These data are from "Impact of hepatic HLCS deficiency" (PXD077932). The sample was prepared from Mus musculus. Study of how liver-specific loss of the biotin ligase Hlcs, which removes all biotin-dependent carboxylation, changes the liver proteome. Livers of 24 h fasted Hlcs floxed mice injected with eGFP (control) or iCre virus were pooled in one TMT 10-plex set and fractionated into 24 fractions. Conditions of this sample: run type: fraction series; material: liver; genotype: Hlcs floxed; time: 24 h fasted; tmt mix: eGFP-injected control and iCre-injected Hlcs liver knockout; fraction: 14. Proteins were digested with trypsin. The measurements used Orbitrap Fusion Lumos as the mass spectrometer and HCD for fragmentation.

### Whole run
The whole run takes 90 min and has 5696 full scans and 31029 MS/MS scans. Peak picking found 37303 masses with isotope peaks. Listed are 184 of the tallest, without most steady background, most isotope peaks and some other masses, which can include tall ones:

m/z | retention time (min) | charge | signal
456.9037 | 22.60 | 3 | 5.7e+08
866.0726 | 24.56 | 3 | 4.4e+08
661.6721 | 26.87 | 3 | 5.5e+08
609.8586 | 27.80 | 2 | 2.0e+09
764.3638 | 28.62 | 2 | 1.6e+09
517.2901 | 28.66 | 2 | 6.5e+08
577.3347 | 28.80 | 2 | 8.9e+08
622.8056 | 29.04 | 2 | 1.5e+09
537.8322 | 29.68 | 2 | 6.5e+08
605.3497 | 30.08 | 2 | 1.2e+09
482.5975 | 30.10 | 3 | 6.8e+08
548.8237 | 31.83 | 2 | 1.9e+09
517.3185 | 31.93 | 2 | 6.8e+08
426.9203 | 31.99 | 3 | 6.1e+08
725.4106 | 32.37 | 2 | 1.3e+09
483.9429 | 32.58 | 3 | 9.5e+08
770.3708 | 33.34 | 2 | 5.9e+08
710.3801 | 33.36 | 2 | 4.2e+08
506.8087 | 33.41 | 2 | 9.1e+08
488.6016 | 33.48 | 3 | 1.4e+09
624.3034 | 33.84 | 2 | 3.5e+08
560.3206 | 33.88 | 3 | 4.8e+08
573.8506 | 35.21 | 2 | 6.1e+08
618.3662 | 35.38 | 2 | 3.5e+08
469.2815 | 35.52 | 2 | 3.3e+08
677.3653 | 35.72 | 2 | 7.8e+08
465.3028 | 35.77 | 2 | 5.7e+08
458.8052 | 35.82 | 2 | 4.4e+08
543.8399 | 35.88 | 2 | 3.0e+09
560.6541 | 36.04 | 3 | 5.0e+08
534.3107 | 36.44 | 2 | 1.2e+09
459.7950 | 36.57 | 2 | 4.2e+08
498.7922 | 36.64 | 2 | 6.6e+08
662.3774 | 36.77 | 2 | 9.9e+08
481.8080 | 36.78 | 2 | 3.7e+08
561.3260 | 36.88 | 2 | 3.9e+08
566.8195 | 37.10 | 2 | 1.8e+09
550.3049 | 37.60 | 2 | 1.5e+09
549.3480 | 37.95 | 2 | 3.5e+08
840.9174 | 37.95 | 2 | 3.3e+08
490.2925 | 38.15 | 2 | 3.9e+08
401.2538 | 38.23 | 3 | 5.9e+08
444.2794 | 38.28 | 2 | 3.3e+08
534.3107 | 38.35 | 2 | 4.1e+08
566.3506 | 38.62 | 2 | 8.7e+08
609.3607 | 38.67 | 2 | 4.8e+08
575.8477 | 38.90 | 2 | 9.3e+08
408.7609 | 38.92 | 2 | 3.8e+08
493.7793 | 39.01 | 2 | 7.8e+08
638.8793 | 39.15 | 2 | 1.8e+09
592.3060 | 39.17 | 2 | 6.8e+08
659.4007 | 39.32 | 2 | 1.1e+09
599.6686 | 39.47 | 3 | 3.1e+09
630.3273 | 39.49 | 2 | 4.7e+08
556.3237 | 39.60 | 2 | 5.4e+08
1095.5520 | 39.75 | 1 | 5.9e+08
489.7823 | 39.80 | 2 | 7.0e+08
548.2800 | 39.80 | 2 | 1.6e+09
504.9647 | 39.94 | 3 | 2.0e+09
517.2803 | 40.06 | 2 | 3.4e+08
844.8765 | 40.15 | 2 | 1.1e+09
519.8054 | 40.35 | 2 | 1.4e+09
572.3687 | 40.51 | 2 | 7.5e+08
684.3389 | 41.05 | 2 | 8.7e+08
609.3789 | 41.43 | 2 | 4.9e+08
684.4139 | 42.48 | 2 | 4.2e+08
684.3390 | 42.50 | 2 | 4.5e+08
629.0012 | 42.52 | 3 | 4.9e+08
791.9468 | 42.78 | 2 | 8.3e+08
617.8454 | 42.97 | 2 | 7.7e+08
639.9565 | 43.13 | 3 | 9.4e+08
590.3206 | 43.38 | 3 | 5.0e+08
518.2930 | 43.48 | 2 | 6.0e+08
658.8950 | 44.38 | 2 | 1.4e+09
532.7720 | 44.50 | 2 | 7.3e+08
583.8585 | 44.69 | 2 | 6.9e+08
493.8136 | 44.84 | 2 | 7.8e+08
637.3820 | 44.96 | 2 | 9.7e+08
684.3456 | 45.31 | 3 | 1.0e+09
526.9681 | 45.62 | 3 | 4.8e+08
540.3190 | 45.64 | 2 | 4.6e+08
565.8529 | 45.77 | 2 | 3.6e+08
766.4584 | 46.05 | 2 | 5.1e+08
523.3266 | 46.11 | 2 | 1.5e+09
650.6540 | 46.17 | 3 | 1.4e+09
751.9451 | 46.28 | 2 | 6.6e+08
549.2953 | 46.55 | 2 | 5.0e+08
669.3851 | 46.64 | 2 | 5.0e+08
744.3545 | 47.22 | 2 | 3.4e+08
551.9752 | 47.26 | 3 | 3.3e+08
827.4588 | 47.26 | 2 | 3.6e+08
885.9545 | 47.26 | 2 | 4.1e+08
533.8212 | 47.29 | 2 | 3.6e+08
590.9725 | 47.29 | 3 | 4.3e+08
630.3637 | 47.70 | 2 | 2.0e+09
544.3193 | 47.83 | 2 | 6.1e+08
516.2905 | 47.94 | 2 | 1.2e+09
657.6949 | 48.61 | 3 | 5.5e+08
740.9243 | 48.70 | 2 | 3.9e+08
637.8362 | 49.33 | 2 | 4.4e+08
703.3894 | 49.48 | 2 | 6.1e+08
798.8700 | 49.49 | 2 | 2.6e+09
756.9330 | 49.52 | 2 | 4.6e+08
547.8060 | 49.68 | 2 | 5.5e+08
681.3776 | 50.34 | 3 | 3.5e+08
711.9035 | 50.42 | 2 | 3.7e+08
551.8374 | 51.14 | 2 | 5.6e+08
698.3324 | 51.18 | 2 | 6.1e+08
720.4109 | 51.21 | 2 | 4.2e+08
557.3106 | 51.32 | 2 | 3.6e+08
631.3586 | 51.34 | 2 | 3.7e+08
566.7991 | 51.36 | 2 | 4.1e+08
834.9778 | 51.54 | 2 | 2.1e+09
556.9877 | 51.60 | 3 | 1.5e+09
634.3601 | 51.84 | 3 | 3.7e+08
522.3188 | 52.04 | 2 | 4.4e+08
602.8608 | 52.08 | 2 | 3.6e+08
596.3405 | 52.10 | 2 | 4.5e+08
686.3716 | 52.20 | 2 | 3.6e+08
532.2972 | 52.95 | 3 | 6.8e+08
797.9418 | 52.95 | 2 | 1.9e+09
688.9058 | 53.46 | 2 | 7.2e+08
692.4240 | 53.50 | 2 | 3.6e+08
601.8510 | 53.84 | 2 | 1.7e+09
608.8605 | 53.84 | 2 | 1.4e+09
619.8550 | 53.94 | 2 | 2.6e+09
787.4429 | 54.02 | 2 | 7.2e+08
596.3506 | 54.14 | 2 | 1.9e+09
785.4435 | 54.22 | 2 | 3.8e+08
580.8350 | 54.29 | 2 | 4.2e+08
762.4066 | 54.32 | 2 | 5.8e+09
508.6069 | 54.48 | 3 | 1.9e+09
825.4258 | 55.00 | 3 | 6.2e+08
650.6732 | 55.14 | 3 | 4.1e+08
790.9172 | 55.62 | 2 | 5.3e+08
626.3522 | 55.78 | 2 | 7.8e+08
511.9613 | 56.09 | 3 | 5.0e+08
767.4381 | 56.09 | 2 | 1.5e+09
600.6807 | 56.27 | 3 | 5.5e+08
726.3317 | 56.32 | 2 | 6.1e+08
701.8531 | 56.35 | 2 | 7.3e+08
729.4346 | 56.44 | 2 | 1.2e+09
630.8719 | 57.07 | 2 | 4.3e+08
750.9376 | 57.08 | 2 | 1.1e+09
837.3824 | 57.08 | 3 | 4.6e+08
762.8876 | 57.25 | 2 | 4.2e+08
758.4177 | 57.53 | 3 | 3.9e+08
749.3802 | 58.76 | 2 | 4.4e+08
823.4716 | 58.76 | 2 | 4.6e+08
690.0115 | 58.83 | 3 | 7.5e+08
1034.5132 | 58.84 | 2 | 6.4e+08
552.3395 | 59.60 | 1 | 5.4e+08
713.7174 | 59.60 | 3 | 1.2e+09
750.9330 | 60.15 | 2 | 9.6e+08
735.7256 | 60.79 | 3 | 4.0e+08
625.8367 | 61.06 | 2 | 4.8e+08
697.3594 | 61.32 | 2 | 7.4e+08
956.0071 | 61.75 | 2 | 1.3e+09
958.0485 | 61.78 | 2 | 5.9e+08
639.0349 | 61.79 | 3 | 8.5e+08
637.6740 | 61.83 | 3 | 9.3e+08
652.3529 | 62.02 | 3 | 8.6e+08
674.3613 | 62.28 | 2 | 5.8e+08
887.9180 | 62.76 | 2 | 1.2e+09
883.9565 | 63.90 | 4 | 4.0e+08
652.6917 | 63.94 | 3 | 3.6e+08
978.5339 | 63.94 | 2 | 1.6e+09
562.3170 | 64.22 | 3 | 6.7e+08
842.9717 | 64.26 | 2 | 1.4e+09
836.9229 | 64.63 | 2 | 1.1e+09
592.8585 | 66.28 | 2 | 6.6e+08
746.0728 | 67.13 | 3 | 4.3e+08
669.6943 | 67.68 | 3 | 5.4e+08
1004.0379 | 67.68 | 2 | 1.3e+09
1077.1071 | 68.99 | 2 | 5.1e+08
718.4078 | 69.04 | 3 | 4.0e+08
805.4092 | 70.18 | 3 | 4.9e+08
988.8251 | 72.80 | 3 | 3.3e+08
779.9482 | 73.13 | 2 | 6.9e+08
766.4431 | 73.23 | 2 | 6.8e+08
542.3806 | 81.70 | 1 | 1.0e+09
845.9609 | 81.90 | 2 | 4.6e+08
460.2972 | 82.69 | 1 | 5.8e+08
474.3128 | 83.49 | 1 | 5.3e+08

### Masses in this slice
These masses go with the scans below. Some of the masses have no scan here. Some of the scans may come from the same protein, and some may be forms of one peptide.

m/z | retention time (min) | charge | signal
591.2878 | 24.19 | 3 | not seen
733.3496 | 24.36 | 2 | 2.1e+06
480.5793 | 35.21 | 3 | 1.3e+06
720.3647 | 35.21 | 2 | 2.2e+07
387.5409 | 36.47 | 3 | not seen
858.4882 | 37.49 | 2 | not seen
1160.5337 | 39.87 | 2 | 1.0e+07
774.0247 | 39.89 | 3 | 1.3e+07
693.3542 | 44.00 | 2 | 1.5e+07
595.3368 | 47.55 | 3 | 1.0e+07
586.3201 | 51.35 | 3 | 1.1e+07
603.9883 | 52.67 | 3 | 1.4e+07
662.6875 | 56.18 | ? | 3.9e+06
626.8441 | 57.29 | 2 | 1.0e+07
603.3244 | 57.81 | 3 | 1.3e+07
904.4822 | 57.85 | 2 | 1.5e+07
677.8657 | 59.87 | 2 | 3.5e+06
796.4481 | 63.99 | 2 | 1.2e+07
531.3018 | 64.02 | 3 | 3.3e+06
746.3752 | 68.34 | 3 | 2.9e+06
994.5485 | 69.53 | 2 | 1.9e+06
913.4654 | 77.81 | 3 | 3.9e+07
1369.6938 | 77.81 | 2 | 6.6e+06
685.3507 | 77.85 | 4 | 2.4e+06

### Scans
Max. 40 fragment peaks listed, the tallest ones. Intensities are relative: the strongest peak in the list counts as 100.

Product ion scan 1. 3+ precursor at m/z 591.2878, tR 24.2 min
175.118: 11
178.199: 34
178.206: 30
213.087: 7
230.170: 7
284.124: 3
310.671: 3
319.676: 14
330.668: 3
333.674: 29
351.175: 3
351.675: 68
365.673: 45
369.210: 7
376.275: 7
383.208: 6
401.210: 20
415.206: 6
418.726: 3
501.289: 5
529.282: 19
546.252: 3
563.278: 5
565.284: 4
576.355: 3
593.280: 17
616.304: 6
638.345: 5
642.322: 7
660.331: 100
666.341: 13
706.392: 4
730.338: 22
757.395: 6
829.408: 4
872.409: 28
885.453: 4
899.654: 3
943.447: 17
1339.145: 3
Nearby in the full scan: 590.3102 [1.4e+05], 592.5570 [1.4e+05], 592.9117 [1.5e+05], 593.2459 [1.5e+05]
Top hit: [+229.1629]-SM[+15.9949]EHVAPDPTGTER (prob. 0.99)
Fragment ions: y6 (660.331) | b4²⁺ (365.673) | y8 (872.409) | b4 (730.338) | b3-CH4SO (529.282) | y9 (943.447) | b3 (593.280) | b4-CH4SO (666.341) | y1 (175.118) | tag ion (230.170) | y6-H2O (642.322) | int PD (213.087) | b5²⁺ (415.206) | y5 (563.278) | a3 (565.284) | b5 (829.408) | int APD (284.124) | y6²⁺ (330.668) | y5-NH3 (546.252)

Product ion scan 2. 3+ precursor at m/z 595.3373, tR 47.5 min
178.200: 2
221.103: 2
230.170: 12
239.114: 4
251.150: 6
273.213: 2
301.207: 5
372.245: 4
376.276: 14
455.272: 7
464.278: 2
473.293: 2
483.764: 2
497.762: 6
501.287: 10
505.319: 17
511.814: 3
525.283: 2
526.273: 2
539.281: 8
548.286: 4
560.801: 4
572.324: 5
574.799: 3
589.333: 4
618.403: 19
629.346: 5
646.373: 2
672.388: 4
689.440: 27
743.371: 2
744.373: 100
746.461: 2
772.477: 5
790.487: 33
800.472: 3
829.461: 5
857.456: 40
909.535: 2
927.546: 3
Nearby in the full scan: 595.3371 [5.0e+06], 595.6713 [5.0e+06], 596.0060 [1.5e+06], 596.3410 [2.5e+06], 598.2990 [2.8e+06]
Top hit: [+229.1629]-AAEAGDLHTALEK[+229.1629] (prob. 0.99)
Fragment ions: b6 (744.373) | b7 (857.456) | y5 (790.487) | y4 (689.440) | y3 (618.403) | y2 (505.319) | y1 (376.276) | tag ion (230.170) | b3 (501.287) | b9-H2O²⁺ (539.281) | y6-H2O²⁺ (455.272) | int LH (251.150) | b8²⁺ (497.762) | b5 (629.346) | a7 (829.461) | b4 (572.324) | b1 (301.207) | y5-H2O (772.477) | p-H2O³⁺ (589.333) | b9²⁺ (548.286) | b2 (372.245) | int HT (239.114) | b10-H2O²⁺ (574.799) | y6 (927.546) | y7-H2O²⁺ (511.814) | y6-H2O (909.535) | y6²⁺ (464.278) | a1 (273.213) | int HT-H2O (221.103) | a3 (473.293)

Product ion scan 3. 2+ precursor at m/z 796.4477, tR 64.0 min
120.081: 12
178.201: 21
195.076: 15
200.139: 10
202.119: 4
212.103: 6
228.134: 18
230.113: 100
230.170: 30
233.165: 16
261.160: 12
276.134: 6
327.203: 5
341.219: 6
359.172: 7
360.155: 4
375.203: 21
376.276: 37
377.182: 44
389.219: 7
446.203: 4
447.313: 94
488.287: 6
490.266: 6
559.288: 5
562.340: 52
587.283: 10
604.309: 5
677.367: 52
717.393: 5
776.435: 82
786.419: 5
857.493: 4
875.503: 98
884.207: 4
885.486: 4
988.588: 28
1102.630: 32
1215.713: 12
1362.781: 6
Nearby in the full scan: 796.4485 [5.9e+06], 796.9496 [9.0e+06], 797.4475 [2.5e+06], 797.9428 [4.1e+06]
Top hit: TQFLNIVVDDAK[+229.1629] (prob. 0.99)
Fragment ions: b2 (230.113) | y6 (875.503) | y2 (447.313) | y5 (776.435) | y4 (677.367) | y3 (562.340) | b3 (377.182) | y1 (376.276) | y8 (1102.630) | tag ion (230.170) | y7 (988.588) | int FLN (375.203) | int LN (228.134) | int FL-CO (233.165) | imm. F (120.081) | y9 (1215.713) | int FL (261.160) | int LN-CO (200.139) | b5-NH3 (587.283) | int QFL (389.219) | b3-H2O (359.172) | b4 (490.266) | y10 (1362.781) | int QF (276.134) | int FLNI (488.287) | int LNI (341.219) | b2-H2O (212.103) | int NIV (327.203) | b6 (717.393) | b5 (604.309) | b3-NH3 (360.155) | y6-H2O (857.493) | a2 (202.119)

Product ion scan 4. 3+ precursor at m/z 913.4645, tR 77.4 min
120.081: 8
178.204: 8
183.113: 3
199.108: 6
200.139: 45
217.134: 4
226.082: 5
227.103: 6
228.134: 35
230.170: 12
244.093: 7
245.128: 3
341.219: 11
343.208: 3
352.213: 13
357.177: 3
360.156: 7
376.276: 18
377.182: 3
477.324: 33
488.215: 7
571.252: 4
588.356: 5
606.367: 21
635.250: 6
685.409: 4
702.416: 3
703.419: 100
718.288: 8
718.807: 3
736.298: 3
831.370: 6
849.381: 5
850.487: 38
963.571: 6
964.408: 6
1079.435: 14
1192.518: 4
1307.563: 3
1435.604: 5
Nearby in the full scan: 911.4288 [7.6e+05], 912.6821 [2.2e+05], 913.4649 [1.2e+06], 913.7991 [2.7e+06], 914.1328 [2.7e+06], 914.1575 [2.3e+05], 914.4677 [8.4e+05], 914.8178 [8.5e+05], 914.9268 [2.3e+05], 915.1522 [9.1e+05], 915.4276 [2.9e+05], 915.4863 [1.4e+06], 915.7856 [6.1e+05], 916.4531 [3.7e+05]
Top hit: NIIPFDQM[+15.9949]TIDDLNEIFPETK[+229.1629] (prob. 0.90)
Fragment ions: y4 (703.419) | a2 (200.139) | y5 (850.487) | b2 (228.134) | y2 (477.324) | y3 (606.367) | y1 (376.276) | y4²⁺ (352.213) | tag ion (230.170) | b3 (341.219) | imm. F (120.081) | int DQ (244.093) | int PFDQ (488.215) | int PFD (360.156) | int PE-CO (199.108) | int PE (227.103) | y6 (963.571) | int PFDQM[+15.9949] (635.250) | y3-H2O (588.356) | int PF-CO (217.134) | y4-H2O (685.409) | y4-H2O²⁺ (343.208) | int PF (245.128) | int PFDQM[+15.9949]T (736.298) | int LNE (357.177)

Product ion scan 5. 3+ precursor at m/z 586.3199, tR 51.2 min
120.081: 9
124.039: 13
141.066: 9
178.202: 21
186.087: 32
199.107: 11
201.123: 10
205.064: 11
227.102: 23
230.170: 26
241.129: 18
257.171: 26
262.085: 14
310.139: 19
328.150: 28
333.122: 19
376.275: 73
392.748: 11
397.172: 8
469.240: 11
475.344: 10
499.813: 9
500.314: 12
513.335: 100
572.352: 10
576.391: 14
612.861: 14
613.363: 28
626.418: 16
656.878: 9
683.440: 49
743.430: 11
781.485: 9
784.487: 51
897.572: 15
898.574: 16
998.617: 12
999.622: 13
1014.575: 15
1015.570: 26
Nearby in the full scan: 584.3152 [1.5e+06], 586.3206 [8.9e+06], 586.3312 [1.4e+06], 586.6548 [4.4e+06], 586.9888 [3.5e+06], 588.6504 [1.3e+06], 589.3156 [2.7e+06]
Top hit: AGGM[+15.9949]LSPETLTGIHK[+229.1629] (prob. 0.99)
Fragment ions: y2 (513.335) | y1 (376.275) | y5 (784.487) | y4 (683.440) | b3 (186.087) | int PET (328.150) | tag ion (230.170) | y2²⁺ (257.171) | int PE (227.102) | b4 (333.122) | int PET-H2O (310.139) | y6 isotope (898.574) | y3 (626.418) | y6 (897.572) | y9²⁺ (612.861) | int GGM[+15.9949] (262.085) | y7 isotope (999.622) | y7 (998.617) | int PE-CO (199.107) | y5²⁺ (392.748) | int GM[+15.9949] (205.064) | b6-CH4SO (469.240) | int LS (201.123) | y7²⁺ (499.813)

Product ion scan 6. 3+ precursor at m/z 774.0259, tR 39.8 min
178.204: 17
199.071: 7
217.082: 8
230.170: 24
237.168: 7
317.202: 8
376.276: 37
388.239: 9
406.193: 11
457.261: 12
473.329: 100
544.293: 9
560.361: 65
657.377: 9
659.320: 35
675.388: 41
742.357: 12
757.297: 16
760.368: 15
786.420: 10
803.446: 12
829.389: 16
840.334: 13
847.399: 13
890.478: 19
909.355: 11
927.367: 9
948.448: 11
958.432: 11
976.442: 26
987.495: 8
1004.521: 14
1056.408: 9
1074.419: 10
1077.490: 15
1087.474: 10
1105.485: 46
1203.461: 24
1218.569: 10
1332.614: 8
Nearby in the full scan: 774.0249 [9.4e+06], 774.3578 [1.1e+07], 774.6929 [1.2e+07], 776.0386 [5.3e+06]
Top hit: [+229.1629]-SAS[+79.9663]SDTSEELNSQDSPK[+229.1629] (prob. 0.85); [+229.1629]-SASS[+79.9663]DTSEELNSQDSPK[+229.1629] (prob. 0.10)
Same sequence; the site is what is uncertain.
Fragment ions (top candidate): y2 (473.329) | y3 (560.361) | b9-H3PO4 (1105.485) | y4 (675.388) | y1 (376.276) | b5-H3PO4 (659.320) | b8-H3PO4 (976.442) | tag ion (230.170) | b9 (1203.461) | y6 (890.478) | b5 (757.297) | b6-H3PO4 (760.368) | y7 (1004.521) | b6-H2O (840.334) | b7-H3PO4 (847.399) | y5 (803.446) | b3-H3PO4 (457.261) | y5-NH3 (786.420) | b10-H3PO4 (1218.569) | b8 (1074.419) | b8-H2O (1056.408) | b2 (388.239) | b4-H3PO4 (544.293) | b7-H2O (927.367) | y4-H2O (657.377) | int DT (217.082) | y7-NH3 (987.495) | b11-H3PO4 (1332.614) | b1 (317.202) | y2²⁺ (237.168) | int DT-H2O (199.071)

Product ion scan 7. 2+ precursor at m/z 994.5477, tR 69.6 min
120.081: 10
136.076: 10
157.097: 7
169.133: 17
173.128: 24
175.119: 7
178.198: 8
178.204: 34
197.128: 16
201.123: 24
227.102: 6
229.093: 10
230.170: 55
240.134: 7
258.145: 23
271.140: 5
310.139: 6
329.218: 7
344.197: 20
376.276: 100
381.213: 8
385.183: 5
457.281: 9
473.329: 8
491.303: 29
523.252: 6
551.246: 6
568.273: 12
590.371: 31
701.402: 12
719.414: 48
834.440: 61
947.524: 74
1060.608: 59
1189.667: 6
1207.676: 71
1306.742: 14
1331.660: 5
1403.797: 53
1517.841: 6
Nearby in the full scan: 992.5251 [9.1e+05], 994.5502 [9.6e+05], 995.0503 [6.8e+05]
Top hit: TVGVNNPVFLLDEVDK[+229.1629] (prob. 0.99)
Fragment ions: y1 (376.276) | y6 (947.524) | y8 (1207.676) | y5 (834.440) | y7 (1060.608) | tag ion (230.170) | y10 (1403.797) | y4 (719.414) | y3 (590.371) | y2 (491.303) | a2 (173.128) | b2 (201.123) | b3 (258.145) | int PVF (344.197) | int PV-CO (169.133) | int PV (197.128) | y9 (1306.742) | b6-NH3 (568.273) | y4-H2O (701.402) | imm. F (120.081) | int NN (229.093) | int PVFL (457.281) | int VG (157.097) | b3-H2O (240.134) | y8-H2O (1189.667) | y11 (1517.841) | int GVN (271.140) | int GVNN (385.183)

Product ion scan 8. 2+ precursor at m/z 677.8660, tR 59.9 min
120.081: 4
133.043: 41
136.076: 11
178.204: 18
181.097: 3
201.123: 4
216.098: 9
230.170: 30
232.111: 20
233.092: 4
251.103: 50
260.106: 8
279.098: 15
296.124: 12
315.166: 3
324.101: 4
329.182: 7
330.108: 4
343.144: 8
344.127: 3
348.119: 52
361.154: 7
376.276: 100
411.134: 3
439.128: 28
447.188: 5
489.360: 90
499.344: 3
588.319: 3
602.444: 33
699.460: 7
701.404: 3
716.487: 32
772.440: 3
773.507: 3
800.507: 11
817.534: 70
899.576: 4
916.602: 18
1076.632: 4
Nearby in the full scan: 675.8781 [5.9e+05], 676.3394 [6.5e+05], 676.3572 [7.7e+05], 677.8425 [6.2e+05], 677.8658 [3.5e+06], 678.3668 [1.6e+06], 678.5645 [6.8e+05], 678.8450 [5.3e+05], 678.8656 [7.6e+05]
Top hit: DYC[+57.0215]VTNLIK[+229.1629] (prob. 0.99)
Fragment ions: y1 (376.276) | y2 (489.360) | y5 (817.534) | a2 (251.103) | imm. C(cam) (133.043) | y3 (602.444) | y4 (716.487) | tag ion (230.170) | b3 (439.128) | int C[+57.0215]V-CO (232.111) | y6 (916.602) | b2 (279.098) | imm. Y (136.076) | y5-NH3 (800.507) | int TN (216.098) | int C[+57.0215]VT-H2O (343.144) | int C[+57.0215]V (260.106) | int TNL (329.182) | int C[+57.0215]VT (361.154) | y4-NH3 (699.460) | int YC[+57.0215] (324.101) | y6-NH3 (899.576) | y7 (1076.632) | int VT (201.123) | a3 (411.134) | int VTN (315.166)

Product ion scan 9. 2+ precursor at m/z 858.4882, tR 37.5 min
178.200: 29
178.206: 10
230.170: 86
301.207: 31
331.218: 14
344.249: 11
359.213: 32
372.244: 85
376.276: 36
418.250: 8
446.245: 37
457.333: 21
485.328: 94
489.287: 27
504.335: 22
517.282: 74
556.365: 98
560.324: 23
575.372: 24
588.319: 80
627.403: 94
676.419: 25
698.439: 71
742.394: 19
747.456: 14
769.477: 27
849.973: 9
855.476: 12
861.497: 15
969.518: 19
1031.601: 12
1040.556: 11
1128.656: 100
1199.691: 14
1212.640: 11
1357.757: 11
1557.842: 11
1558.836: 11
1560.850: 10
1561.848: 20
Top hit: [+229.1629]-ESAAPGLNATAQK[+229.1629] (prob. 0.99)
Fragment ions: y9 (1128.656) | tag ion (230.170) | b4 (588.319) | b3 (517.282) | b2 (446.245) | y1 (376.276) | b1 (359.213) | a3 (489.287) | y4 (676.419) | y3 (575.372) | a4 (560.324) | y2 (504.335) | b8 (969.518) | b6 (742.394) | y6 (861.497) | y5 (747.456) | a1 (331.218) | y10 (1199.691) | y8 (1031.601) | b7 (855.476) | b9 (1040.556) | b11 (1212.640) | y12 (1357.757) | p-NH3²⁺ (849.973) | a2 (418.250)

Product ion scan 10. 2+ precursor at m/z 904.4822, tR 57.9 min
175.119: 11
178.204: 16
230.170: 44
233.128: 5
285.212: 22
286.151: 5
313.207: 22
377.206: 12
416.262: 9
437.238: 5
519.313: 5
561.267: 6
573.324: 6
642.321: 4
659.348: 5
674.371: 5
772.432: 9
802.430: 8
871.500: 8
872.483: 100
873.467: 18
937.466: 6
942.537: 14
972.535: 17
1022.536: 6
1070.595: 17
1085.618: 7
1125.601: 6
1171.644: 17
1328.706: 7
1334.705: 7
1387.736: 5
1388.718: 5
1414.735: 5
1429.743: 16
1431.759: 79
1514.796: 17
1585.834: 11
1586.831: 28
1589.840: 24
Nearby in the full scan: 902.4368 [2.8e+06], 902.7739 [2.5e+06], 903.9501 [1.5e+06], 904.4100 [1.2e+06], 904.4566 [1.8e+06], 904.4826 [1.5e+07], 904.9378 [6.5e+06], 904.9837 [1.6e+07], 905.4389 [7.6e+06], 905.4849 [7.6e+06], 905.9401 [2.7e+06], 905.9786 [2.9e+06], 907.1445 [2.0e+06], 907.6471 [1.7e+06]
Top hit: [+229.1629]-M[+15.9949]PYTQAVINEIQR (prob. 0.99)
Fragment ions: p-CH4SO²⁺ (872.483) | y12 (1431.759) | tag ion (230.170) | b6-CH4SO (873.467) | y10 (1171.644) | y9 (1070.595) | b7-CH4SO (972.535) | y8 (942.537) | b1 (377.206) | y1 (175.119) | y6 (772.432) | y3 (416.262) | b5-CH4SO (802.430) | y7 (871.500) | y11 (1334.705) | b8-CH4SO (1085.618) | b10-CH4SO (1328.706) | int PYTQA (561.267) | b3-CH4SO (573.324) | b6 (937.466) | y12-NH3 (1414.735) | b4-CH4SO (674.371) | y2-NH3 (286.151) | y5 (659.348) | y5-NH3 (642.321)

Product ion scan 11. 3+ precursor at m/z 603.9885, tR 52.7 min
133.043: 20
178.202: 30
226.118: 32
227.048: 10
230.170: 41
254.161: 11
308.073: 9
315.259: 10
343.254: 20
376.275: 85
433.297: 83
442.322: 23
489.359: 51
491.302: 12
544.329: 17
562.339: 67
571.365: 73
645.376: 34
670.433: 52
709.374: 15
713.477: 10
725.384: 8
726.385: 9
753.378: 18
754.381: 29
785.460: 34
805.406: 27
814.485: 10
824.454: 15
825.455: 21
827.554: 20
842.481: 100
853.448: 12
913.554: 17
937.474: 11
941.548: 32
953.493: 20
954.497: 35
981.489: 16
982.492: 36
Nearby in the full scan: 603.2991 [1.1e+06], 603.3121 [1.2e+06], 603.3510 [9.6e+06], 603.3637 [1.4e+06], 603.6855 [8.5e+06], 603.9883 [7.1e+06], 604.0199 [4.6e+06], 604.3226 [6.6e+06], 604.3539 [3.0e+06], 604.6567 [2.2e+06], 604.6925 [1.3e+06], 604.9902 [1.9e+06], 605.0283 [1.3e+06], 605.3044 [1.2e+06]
Top hit: [+229.1629]-IVEVN[+0.9840]GVC[+57.0215]M[+15.9949]EGK[+229.1629] (prob. 0.99)
Fragment ions: b6 (842.481) | y1 (376.275) | y2 (433.297) | b3 (571.365) | y3 (562.339) | b4 (670.433) | tag ion (230.170) | y4-CH4SO (645.376) | b5 (785.460) | b7 (941.548) | y5-CH4SO (805.406) | b2 (442.322) | b6-NH3 (825.455) | b1 (343.254) | imm. C(cam) (133.043) | y3-H2O (544.329) | a7 (913.554) | y4 (709.374) | a6 (814.485) | a1 (315.259) | int C[+57.0215]M[+15.9949] (308.073)

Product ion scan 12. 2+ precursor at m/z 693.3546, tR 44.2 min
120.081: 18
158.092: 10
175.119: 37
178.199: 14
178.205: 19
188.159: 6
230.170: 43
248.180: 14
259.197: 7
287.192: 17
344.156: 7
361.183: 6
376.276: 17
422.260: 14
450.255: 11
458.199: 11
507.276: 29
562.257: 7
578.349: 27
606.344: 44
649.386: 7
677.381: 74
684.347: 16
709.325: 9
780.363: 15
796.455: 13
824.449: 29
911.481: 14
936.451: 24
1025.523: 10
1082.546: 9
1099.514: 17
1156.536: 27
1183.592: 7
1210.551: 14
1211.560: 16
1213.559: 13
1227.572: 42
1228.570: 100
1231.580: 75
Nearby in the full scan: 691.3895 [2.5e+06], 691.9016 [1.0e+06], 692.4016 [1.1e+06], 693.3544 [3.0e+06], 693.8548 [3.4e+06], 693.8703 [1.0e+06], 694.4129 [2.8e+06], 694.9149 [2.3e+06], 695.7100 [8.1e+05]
Top hit: [+229.1629]-GYGVAFSNGER (prob. 0.99)
Fragment ions: b5 (677.381) | b4 (606.344) | tag ion (230.170) | y1 (175.119) | b3 (507.276) | b6 (824.449) | a4 (578.349) | y9 (936.451) | imm. F (120.081) | b1 (287.192) | y10 (1099.514) | p-H2O²⁺ (684.347) | y7 (780.363) | b7 (911.481) | a2 (422.260) | a6 (796.455) | b2 (450.255) | y4-NH3 (458.199) | b8 (1025.523) | y1-NH3 (158.092) | y6 (709.325) | b9 (1082.546) | y3-NH3 (344.156) | a1 (259.197) | a5 (649.386) | y5 (562.257) | y3 (361.183)

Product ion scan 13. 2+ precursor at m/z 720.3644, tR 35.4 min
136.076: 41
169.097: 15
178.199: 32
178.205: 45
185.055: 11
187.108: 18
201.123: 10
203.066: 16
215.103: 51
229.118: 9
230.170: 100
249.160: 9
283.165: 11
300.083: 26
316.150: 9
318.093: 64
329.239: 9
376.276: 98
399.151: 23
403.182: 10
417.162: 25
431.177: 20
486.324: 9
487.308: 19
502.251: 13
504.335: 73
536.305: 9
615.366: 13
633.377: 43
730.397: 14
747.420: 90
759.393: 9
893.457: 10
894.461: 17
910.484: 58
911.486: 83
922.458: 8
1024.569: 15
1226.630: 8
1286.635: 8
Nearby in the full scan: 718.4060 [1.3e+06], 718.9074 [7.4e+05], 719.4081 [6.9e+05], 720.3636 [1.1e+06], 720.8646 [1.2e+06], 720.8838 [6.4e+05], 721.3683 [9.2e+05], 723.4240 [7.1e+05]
Top hit: VDSDLYNEQK[+229.1629] (prob. 0.99)
Fragment ions: tag ion (230.170) | y1 (376.276) | y4 (747.420) | y2 (504.335) | int DSD (318.093) | y5 (910.484) | b2 (215.103) | y3 (633.377) | imm. Y (136.076) | int DSD-H2O (300.083) | b4 (417.162) | b4-H2O (399.151) | int DSDL (431.177) | y2-NH3 (487.308) | a2 (187.108) | int DS (203.066) | y4-NH3 (730.397) | y3-H2O (615.366) | int DS-H2O (185.055) | int DL-CO (201.123) | y5-NH3 (893.457) | int DL (229.118) | y2-H2O (486.324) | int SDL (316.150)

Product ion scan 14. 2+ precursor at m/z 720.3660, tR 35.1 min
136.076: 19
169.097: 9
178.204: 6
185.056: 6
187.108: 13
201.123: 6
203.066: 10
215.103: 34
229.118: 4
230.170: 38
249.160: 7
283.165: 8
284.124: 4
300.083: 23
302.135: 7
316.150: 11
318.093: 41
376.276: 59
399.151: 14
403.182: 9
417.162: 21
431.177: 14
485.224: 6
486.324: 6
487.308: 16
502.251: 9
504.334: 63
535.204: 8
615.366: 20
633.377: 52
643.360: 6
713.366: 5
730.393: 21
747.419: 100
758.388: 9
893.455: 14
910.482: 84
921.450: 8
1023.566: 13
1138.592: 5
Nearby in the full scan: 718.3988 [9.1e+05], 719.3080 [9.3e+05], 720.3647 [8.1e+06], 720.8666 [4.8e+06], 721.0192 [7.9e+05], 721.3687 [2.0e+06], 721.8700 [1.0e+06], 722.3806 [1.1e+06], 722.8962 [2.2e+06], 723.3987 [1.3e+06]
Same precursor as scan 13 and at about the same time. Recurring here: that scan's b2, b4, y1, y2, y3, y4 and y5.
Top hit: VDSDLYNEQK[+229.1629] (prob. 0.99)
Fragment ions: y4 (747.419) | y5 (910.482) | y2 (504.334) | y1 (376.276) | y3 (633.377) | int DSD (318.093) | tag ion (230.170) | b2 (215.103) | int DSD-H2O (300.083) | y4-NH3 (730.393) | b4 (417.162) | y3-H2O (615.366) | imm. Y (136.076) | y2-NH3 (487.308) | int DSDL (431.177) | b4-H2O (399.151) | y5-NH3 (893.455) | y6 (1023.566) | a2 (187.108) | int SDL (316.150) | int DS (203.066) | b3 (302.135) | y2-H2O (486.324) | int DL-CO (201.123) | int DS-H2O (185.056) | y7 (1138.592) | b3-H2O (284.124) | int DL (229.118)

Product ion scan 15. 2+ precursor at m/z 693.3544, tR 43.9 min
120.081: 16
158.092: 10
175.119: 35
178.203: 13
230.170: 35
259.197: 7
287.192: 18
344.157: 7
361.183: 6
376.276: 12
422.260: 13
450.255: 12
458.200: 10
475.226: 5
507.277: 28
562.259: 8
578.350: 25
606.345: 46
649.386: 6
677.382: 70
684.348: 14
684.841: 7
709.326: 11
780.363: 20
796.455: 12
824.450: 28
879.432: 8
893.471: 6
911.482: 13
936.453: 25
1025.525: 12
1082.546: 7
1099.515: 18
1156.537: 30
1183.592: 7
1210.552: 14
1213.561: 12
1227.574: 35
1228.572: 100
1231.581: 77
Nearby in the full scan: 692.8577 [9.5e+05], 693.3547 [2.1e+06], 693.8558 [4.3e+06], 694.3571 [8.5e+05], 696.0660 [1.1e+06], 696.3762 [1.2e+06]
Same precursor as scan 12 and at about the same time. The peaks in common include that scan's b9, y1, y3, y5, y6, y7, y9 and y10.
Top hit: [+229.1629]-GYGVAFSNGER (prob. 0.99)
Fragment ions: b5 (677.382) | b4 (606.345) | y1 (175.119) | tag ion (230.170) | b6 (824.450) | b3 (507.277) | y9 (936.453) | a4 (578.350) | y7 (780.363) | b1 (287.192) | y10 (1099.515) | imm. F (120.081) | p-H2O²⁺ (684.348) | b7 (911.482) | a2 (422.260) | a6 (796.455) | b2 (450.255) | b8 (1025.525) | y6 (709.326) | y4-NH3 (458.200) | y1-NH3 (158.092) | y5 (562.259) | y8 (879.432) | a1 (259.197) | b9 (1082.546) | p-NH3²⁺ (684.841) | y3-NH3 (344.157) | y3 (361.183) | b7-H2O (893.471) | a5 (649.386) | y4 (475.226)

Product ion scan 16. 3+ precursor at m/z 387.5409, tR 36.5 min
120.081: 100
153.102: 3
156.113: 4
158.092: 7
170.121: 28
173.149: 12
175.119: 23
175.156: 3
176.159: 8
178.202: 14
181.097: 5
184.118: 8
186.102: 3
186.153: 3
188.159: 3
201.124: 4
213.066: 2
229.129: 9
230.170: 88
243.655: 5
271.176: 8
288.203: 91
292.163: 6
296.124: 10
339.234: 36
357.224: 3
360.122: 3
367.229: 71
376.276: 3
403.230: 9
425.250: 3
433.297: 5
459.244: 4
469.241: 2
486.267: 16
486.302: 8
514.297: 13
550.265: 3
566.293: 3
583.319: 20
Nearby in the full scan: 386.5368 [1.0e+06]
Top hit: [+229.1629]-HFPM[+15.9949]DLR (prob. 0.99)
Fragment ions: imm. F (120.081) | y2 (288.203) | tag ion (230.170) | b1 (367.229) | a1 (339.234) | y1 (175.119) | y5-CH4SO (583.319) | y4-CH4SO (486.267) | b2 (514.297) | y3 (403.230) | a2 (486.302) | y2-NH3 (271.176) | b1²⁺ (184.118) | y1-NH3 (158.092) | int PM[+15.9949]D (360.122) | y4 (550.265)

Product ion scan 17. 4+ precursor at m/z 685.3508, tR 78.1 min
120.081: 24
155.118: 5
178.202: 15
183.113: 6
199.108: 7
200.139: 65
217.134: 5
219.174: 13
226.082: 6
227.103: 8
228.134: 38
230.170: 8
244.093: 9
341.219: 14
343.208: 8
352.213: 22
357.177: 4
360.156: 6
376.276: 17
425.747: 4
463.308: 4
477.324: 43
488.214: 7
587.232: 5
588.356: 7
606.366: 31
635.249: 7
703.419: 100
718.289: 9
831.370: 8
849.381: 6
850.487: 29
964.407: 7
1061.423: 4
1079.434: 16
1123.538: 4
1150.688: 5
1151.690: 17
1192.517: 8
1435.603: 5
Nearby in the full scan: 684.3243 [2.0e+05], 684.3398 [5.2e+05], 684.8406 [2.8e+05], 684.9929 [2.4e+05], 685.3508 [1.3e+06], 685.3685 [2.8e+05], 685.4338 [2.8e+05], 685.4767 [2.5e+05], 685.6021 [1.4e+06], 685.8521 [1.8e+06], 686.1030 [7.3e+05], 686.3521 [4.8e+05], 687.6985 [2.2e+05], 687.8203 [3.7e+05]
Same neutral mass as scan 4, at another charge. Recurring here: that scan's b2, b3, y1, y2, y3, y4, y4²⁺ and y5.
Top hit: NIIPFDQM[+15.9949]TIDDLNEIFPETK[+229.1629] (prob. 0.85); other (prob. 0.15)
Fragment ions: y4 (703.419) | a2 (200.139) | y2 (477.324) | b2 (228.134) | y3 (606.366) | y5 (850.487) | imm. F (120.081) | y4²⁺ (352.213) | y1 (376.276) | b3 (341.219) | int DQ (244.093) | int PE (227.103) | y4-H2O²⁺ (343.208) | tag ion (230.170) | int PE-CO (199.108) | y3-H2O (588.356) | int PFDQ (488.214) | int PFDQM[+15.9949] (635.249) | int PFD (360.156) | int LNE (357.177) | y5²⁺ (425.747)

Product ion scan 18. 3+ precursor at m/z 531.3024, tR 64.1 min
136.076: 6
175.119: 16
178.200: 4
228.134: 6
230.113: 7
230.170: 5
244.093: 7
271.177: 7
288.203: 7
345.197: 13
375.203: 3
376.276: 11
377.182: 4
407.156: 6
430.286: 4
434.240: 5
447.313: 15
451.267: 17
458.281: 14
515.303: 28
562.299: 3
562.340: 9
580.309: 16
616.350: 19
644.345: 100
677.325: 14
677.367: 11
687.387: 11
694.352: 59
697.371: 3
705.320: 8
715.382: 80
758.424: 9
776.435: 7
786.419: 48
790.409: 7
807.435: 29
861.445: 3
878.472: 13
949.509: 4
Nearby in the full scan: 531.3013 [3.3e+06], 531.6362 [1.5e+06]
The same neutral mass as scan 3, at another charge and at about the same time. Recurring here: that scan's b2, b3, y1, y2, y3, y4 and y5.
Top hit: TQFLNIVVDDAK[+229.1629] (prob. 0.90)
Fragment ions: y2 (447.313) | y1 (376.276) | y4 (677.367) | y5-H2O (758.424) | y3 (562.340) | y5 (776.435) | b2 (230.113) | tag ion (230.170) | b3 (377.182) | y2-NH3 (430.286)

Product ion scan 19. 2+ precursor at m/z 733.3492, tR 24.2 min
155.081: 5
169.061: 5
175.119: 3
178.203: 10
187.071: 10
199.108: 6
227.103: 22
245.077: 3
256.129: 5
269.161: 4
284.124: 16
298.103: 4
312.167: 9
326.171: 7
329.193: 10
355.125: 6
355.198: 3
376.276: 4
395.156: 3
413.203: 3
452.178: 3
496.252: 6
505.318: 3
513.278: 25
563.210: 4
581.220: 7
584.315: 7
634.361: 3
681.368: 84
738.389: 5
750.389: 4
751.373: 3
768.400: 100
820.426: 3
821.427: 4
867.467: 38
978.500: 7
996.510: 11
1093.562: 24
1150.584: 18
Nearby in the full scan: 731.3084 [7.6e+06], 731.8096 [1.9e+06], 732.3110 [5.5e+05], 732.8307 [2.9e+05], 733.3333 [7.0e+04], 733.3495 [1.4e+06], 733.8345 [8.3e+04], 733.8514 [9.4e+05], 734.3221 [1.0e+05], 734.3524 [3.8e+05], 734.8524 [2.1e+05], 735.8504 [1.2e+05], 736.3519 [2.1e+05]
Top hit: EGEGPEVSPAPSPGR (prob. 0.99)
Fragment ions: y8 (768.400) | y7 (681.368) | y9 (867.467) | y5 (513.278) | y11 (1093.562) | int PE (227.103) | y12 (1150.584) | int EGP (284.124) | y10 (996.510) | y3 (329.193) | b2 (187.071) | y3-NH3 (312.167) | y6 (584.315) | b6-H2O (581.220) | int PEV (326.171) | y10-H2O (978.500) | b4-H2O (355.125) | y5-NH3 (496.252) | int PE-CO (199.108) | int GP (155.081) | b2-H2O (169.061) | int SPA (256.129) | y8-H2O (750.389) | b3-H2O (298.103) | b5-H2O (452.178) | y8-NH3 (751.373) | int VSPA (355.198) | y1 (175.119) | int PEVS (413.203)

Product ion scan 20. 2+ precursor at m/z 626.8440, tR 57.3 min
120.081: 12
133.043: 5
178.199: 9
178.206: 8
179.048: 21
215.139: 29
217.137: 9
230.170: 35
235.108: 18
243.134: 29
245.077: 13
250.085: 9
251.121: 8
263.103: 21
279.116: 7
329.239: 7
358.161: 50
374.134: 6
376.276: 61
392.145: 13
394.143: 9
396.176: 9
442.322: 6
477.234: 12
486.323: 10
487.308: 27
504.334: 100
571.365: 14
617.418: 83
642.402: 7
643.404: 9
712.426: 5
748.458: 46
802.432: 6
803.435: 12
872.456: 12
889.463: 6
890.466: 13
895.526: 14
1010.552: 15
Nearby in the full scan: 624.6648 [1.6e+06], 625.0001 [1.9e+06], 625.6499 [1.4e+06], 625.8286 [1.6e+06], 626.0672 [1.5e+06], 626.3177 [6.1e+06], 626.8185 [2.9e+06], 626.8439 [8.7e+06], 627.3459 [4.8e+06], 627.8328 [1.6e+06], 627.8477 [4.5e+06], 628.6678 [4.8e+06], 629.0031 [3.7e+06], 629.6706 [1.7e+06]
Top hit: LEDFMIQK[+229.1629] (prob. 0.99)
Fragment ions: y2 (504.334) | y3 (617.418) | y1 (376.276) | b3 (358.161) | y4 (748.458) | tag ion (230.170) | a2 (215.139) | b2 (243.134) | y2-NH3 (487.308) | int DF (263.103) | int DF-CO (235.108) | y6 (1010.552) | y5 (895.526) | int EDF (392.145) | int ED (245.077) | imm. F (120.081) | y2-H2O (486.323) | int DFM (394.143) | int FM-CO (251.121) | int FM (279.116) | int EDF-H2O (374.134)

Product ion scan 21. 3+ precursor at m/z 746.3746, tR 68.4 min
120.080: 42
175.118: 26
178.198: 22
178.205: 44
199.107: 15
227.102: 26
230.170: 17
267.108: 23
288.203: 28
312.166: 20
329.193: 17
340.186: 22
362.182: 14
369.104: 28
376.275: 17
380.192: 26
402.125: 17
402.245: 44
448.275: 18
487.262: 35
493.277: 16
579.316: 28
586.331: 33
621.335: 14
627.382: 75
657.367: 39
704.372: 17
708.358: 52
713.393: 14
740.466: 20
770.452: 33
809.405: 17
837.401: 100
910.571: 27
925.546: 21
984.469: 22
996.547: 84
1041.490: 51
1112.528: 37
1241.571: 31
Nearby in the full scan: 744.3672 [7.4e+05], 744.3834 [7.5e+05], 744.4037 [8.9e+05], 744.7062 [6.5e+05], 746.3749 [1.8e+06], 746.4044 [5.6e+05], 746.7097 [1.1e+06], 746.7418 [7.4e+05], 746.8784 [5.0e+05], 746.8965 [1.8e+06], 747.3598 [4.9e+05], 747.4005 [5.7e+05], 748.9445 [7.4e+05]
Top hit: [+229.1629]-AFMEEFGAEPELAVSAPGR (prob. 0.99)
Fragment ions: b5 (837.401) | y10 (996.547) | b4 (708.358) | b7 (1041.490) | imm. F (120.080) | y7 (657.367) | b8 (1112.528) | y5 (487.262) | y8 (770.452) | y6 (586.331) | b9 (1241.571) | b3 (579.316) | y1 (175.118) | int EP (227.102) | int PEL (340.186) | b6 (984.469) | y3-NH3 (312.166) | b2 (448.275) | tag ion (230.170) | a5 (809.405) | y3 (329.193) | int EP-CO (199.107)

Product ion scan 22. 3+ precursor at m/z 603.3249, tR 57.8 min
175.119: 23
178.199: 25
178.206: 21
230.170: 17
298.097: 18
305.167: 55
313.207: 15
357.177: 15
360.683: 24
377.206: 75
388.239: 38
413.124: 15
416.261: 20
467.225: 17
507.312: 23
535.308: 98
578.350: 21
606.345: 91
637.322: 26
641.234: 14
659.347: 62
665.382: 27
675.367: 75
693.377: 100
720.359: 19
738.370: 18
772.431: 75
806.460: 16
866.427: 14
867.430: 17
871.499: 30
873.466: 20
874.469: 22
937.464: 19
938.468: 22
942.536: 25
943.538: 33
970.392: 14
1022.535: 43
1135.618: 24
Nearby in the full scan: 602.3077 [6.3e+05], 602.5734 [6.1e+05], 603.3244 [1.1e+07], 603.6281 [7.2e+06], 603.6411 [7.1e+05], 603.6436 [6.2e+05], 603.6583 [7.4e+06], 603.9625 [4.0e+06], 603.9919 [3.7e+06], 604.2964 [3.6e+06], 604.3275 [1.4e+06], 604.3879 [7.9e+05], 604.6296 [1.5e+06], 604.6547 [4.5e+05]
Same neutral mass as scan 10, at another charge and at about the same time. The peaks in common include scan 10's b1, b6, y1, y3, y5, y6, y7 and y8.
Top hit: [+229.1629]-M[+15.9949]PYTQAVINEIQR (prob. 0.99)
Fragment ions: y6 (772.431) | b1 (377.206) | y5 (659.347) | y7 (871.499) | b3 (637.322) | y8 (942.536) | y1 (175.119) | b6-CH4SO isotope (874.469) | b6 isotope (938.468) | b6-CH4SO (873.466) | y3 (416.261) | b6 (937.464) | b4-H2O (720.359) | b4 (738.370) | tag ion (230.170) | int INE (357.177) | b5 (866.427)

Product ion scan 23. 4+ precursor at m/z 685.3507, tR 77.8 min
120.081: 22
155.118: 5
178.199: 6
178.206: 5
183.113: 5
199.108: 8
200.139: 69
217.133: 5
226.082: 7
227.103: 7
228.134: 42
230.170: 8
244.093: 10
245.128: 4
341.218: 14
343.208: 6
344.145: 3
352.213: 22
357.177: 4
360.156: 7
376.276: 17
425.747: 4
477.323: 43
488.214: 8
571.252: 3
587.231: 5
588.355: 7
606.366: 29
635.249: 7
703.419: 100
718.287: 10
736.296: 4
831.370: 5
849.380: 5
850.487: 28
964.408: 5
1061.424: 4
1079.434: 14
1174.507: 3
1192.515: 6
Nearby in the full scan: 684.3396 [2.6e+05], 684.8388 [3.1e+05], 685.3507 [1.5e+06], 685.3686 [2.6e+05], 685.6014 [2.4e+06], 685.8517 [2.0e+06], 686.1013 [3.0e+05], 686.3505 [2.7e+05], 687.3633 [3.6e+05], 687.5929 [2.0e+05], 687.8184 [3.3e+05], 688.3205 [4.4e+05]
Same precursor as scan 17 and at about the same time. The peaks in common include that scan's b3, y1, y2, y3, y4, y4²⁺, y5 and y5²⁺.
Top hit: NIIPFDQM[+15.9949]TIDDLNEIFPETK[+229.1629] (prob. 0.85); other (prob. 0.15)
Fragment ions: y4 (703.419) | a2 (200.139) | y2 (477.323) | b2 (228.134) | y3 (606.366) | y5 (850.487) | imm. F (120.081) | y4²⁺ (352.213) | y1 (376.276) | b3 (341.218) | int DQ (244.093) | tag ion (230.170) | int PFDQ (488.214) | int PE-CO (199.108) | int PFD (360.156) | int PE (227.103) | y3-H2O (588.355) | int PFDQM[+15.9949] (635.249) | y4-H2O²⁺ (343.208) | int PF-CO (217.133) | int LNE (357.177) | int PFDQM[+15.9949]T (736.296) | int PF (245.128) | y5²⁺ (425.747) | int IDD (344.145)

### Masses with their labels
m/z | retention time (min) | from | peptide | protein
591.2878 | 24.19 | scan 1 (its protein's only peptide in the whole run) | [+229.1629]-SM[+15.9949]EHVAPDPTGTER | Rb1cc1 (rests on one peptide)
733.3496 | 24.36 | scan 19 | EGEGPEVSPAPSPGR | Gprin3
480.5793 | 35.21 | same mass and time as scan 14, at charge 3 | VDSDLYNEQK[+229.1629] | Ifi47
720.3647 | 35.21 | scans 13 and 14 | VDSDLYNEQK[+229.1629] | Ifi47
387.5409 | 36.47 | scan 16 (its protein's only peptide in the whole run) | [+229.1629]-HFPM[+15.9949]DLR | Asgr2 (rests on one peptide)
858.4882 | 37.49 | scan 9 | [+229.1629]-ESAAPGLNATAQK[+229.1629] | Gprin3
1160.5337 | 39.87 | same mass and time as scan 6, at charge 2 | [+229.1629]-SAS[+79.9663]SDTSEELNSQDSPK[+229.1629] (site uncertain) | Nherf1
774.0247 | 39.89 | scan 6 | [+229.1629]-SAS[+79.9663]SDTSEELNSQDSPK[+229.1629] (site uncertain) | Nherf1
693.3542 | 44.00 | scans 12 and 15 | [+229.1629]-GYGVAFSNGER | Cyp2a12
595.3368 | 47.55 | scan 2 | [+229.1629]-AAEAGDLHTALEK[+229.1629] | Ttc36
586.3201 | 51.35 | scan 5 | AGGM[+15.9949]LSPETLTGIHK[+229.1629] | Ifi47
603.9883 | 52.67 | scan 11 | [+229.1629]-IVEVN[+0.9840]GVC[+57.0215]M[+15.9949]EGK[+229.1629] | Nherf1
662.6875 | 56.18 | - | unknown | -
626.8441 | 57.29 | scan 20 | LEDFMIQK[+229.1629] | Cyp2a12
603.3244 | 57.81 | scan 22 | [+229.1629]-M[+15.9949]PYTQAVINEIQR | Cyp2a12
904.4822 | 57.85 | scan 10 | [+229.1629]-M[+15.9949]PYTQAVINEIQR | Cyp2a12
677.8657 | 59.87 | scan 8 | DYC[+57.0215]VTNLIK[+229.1629] | Ifi47
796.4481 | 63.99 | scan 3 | TQFLNIVVDDAK[+229.1629] | Ifi47
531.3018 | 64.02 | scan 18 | TQFLNIVVDDAK[+229.1629] | Ifi47
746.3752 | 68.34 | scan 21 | [+229.1629]-AFMEEFGAEPELAVSAPGR | Galk1
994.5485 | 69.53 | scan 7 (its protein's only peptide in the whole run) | TVGVNNPVFLLDEVDK[+229.1629] | Lonp2 (rests on one peptide)
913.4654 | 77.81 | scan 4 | NIIPFDQM[+15.9949]TIDDLNEIFPETK[+229.1629] | Atp5pd
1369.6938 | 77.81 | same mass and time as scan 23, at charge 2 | NIIPFDQM[+15.9949]TIDDLNEIFPETK[+229.1629] | Atp5pd
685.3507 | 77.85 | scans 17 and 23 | NIIPFDQM[+15.9949]TIDDLNEIFPETK[+229.1629] | Atp5pd

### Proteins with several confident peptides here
- Scans 3, 5, 8, 13, 14 and 18: 4 peptides of Interferon gamma inducible protein 47 (Ifi47, Q99M59). These scans cover residues 35-49, 190-199, 216-224 and 397-408 of its 420 residues.
- Scans 6 and 11: 2 peptides of Na(+)/H(+) exchange regulatory cofactor NHE-RF1 (Nherf1, P70441). These scans cover residues 194-205 and 283-299 of its 355 residues.
- Scans 9 and 19: 2 peptides of G protein-regulated inducer of neurite outgrowth 3 (Gprin3, Q8BWS5). These scans cover residues 105-117 and 561-575 of its 763 residues.
- Scans 10, 12, 15, 20 and 22: 3 peptides of Cytochrome P450 2A12 (Cyp2a12, P56593). These scans cover residues 112-122, 243-250 and 347-359 of its 492 residues.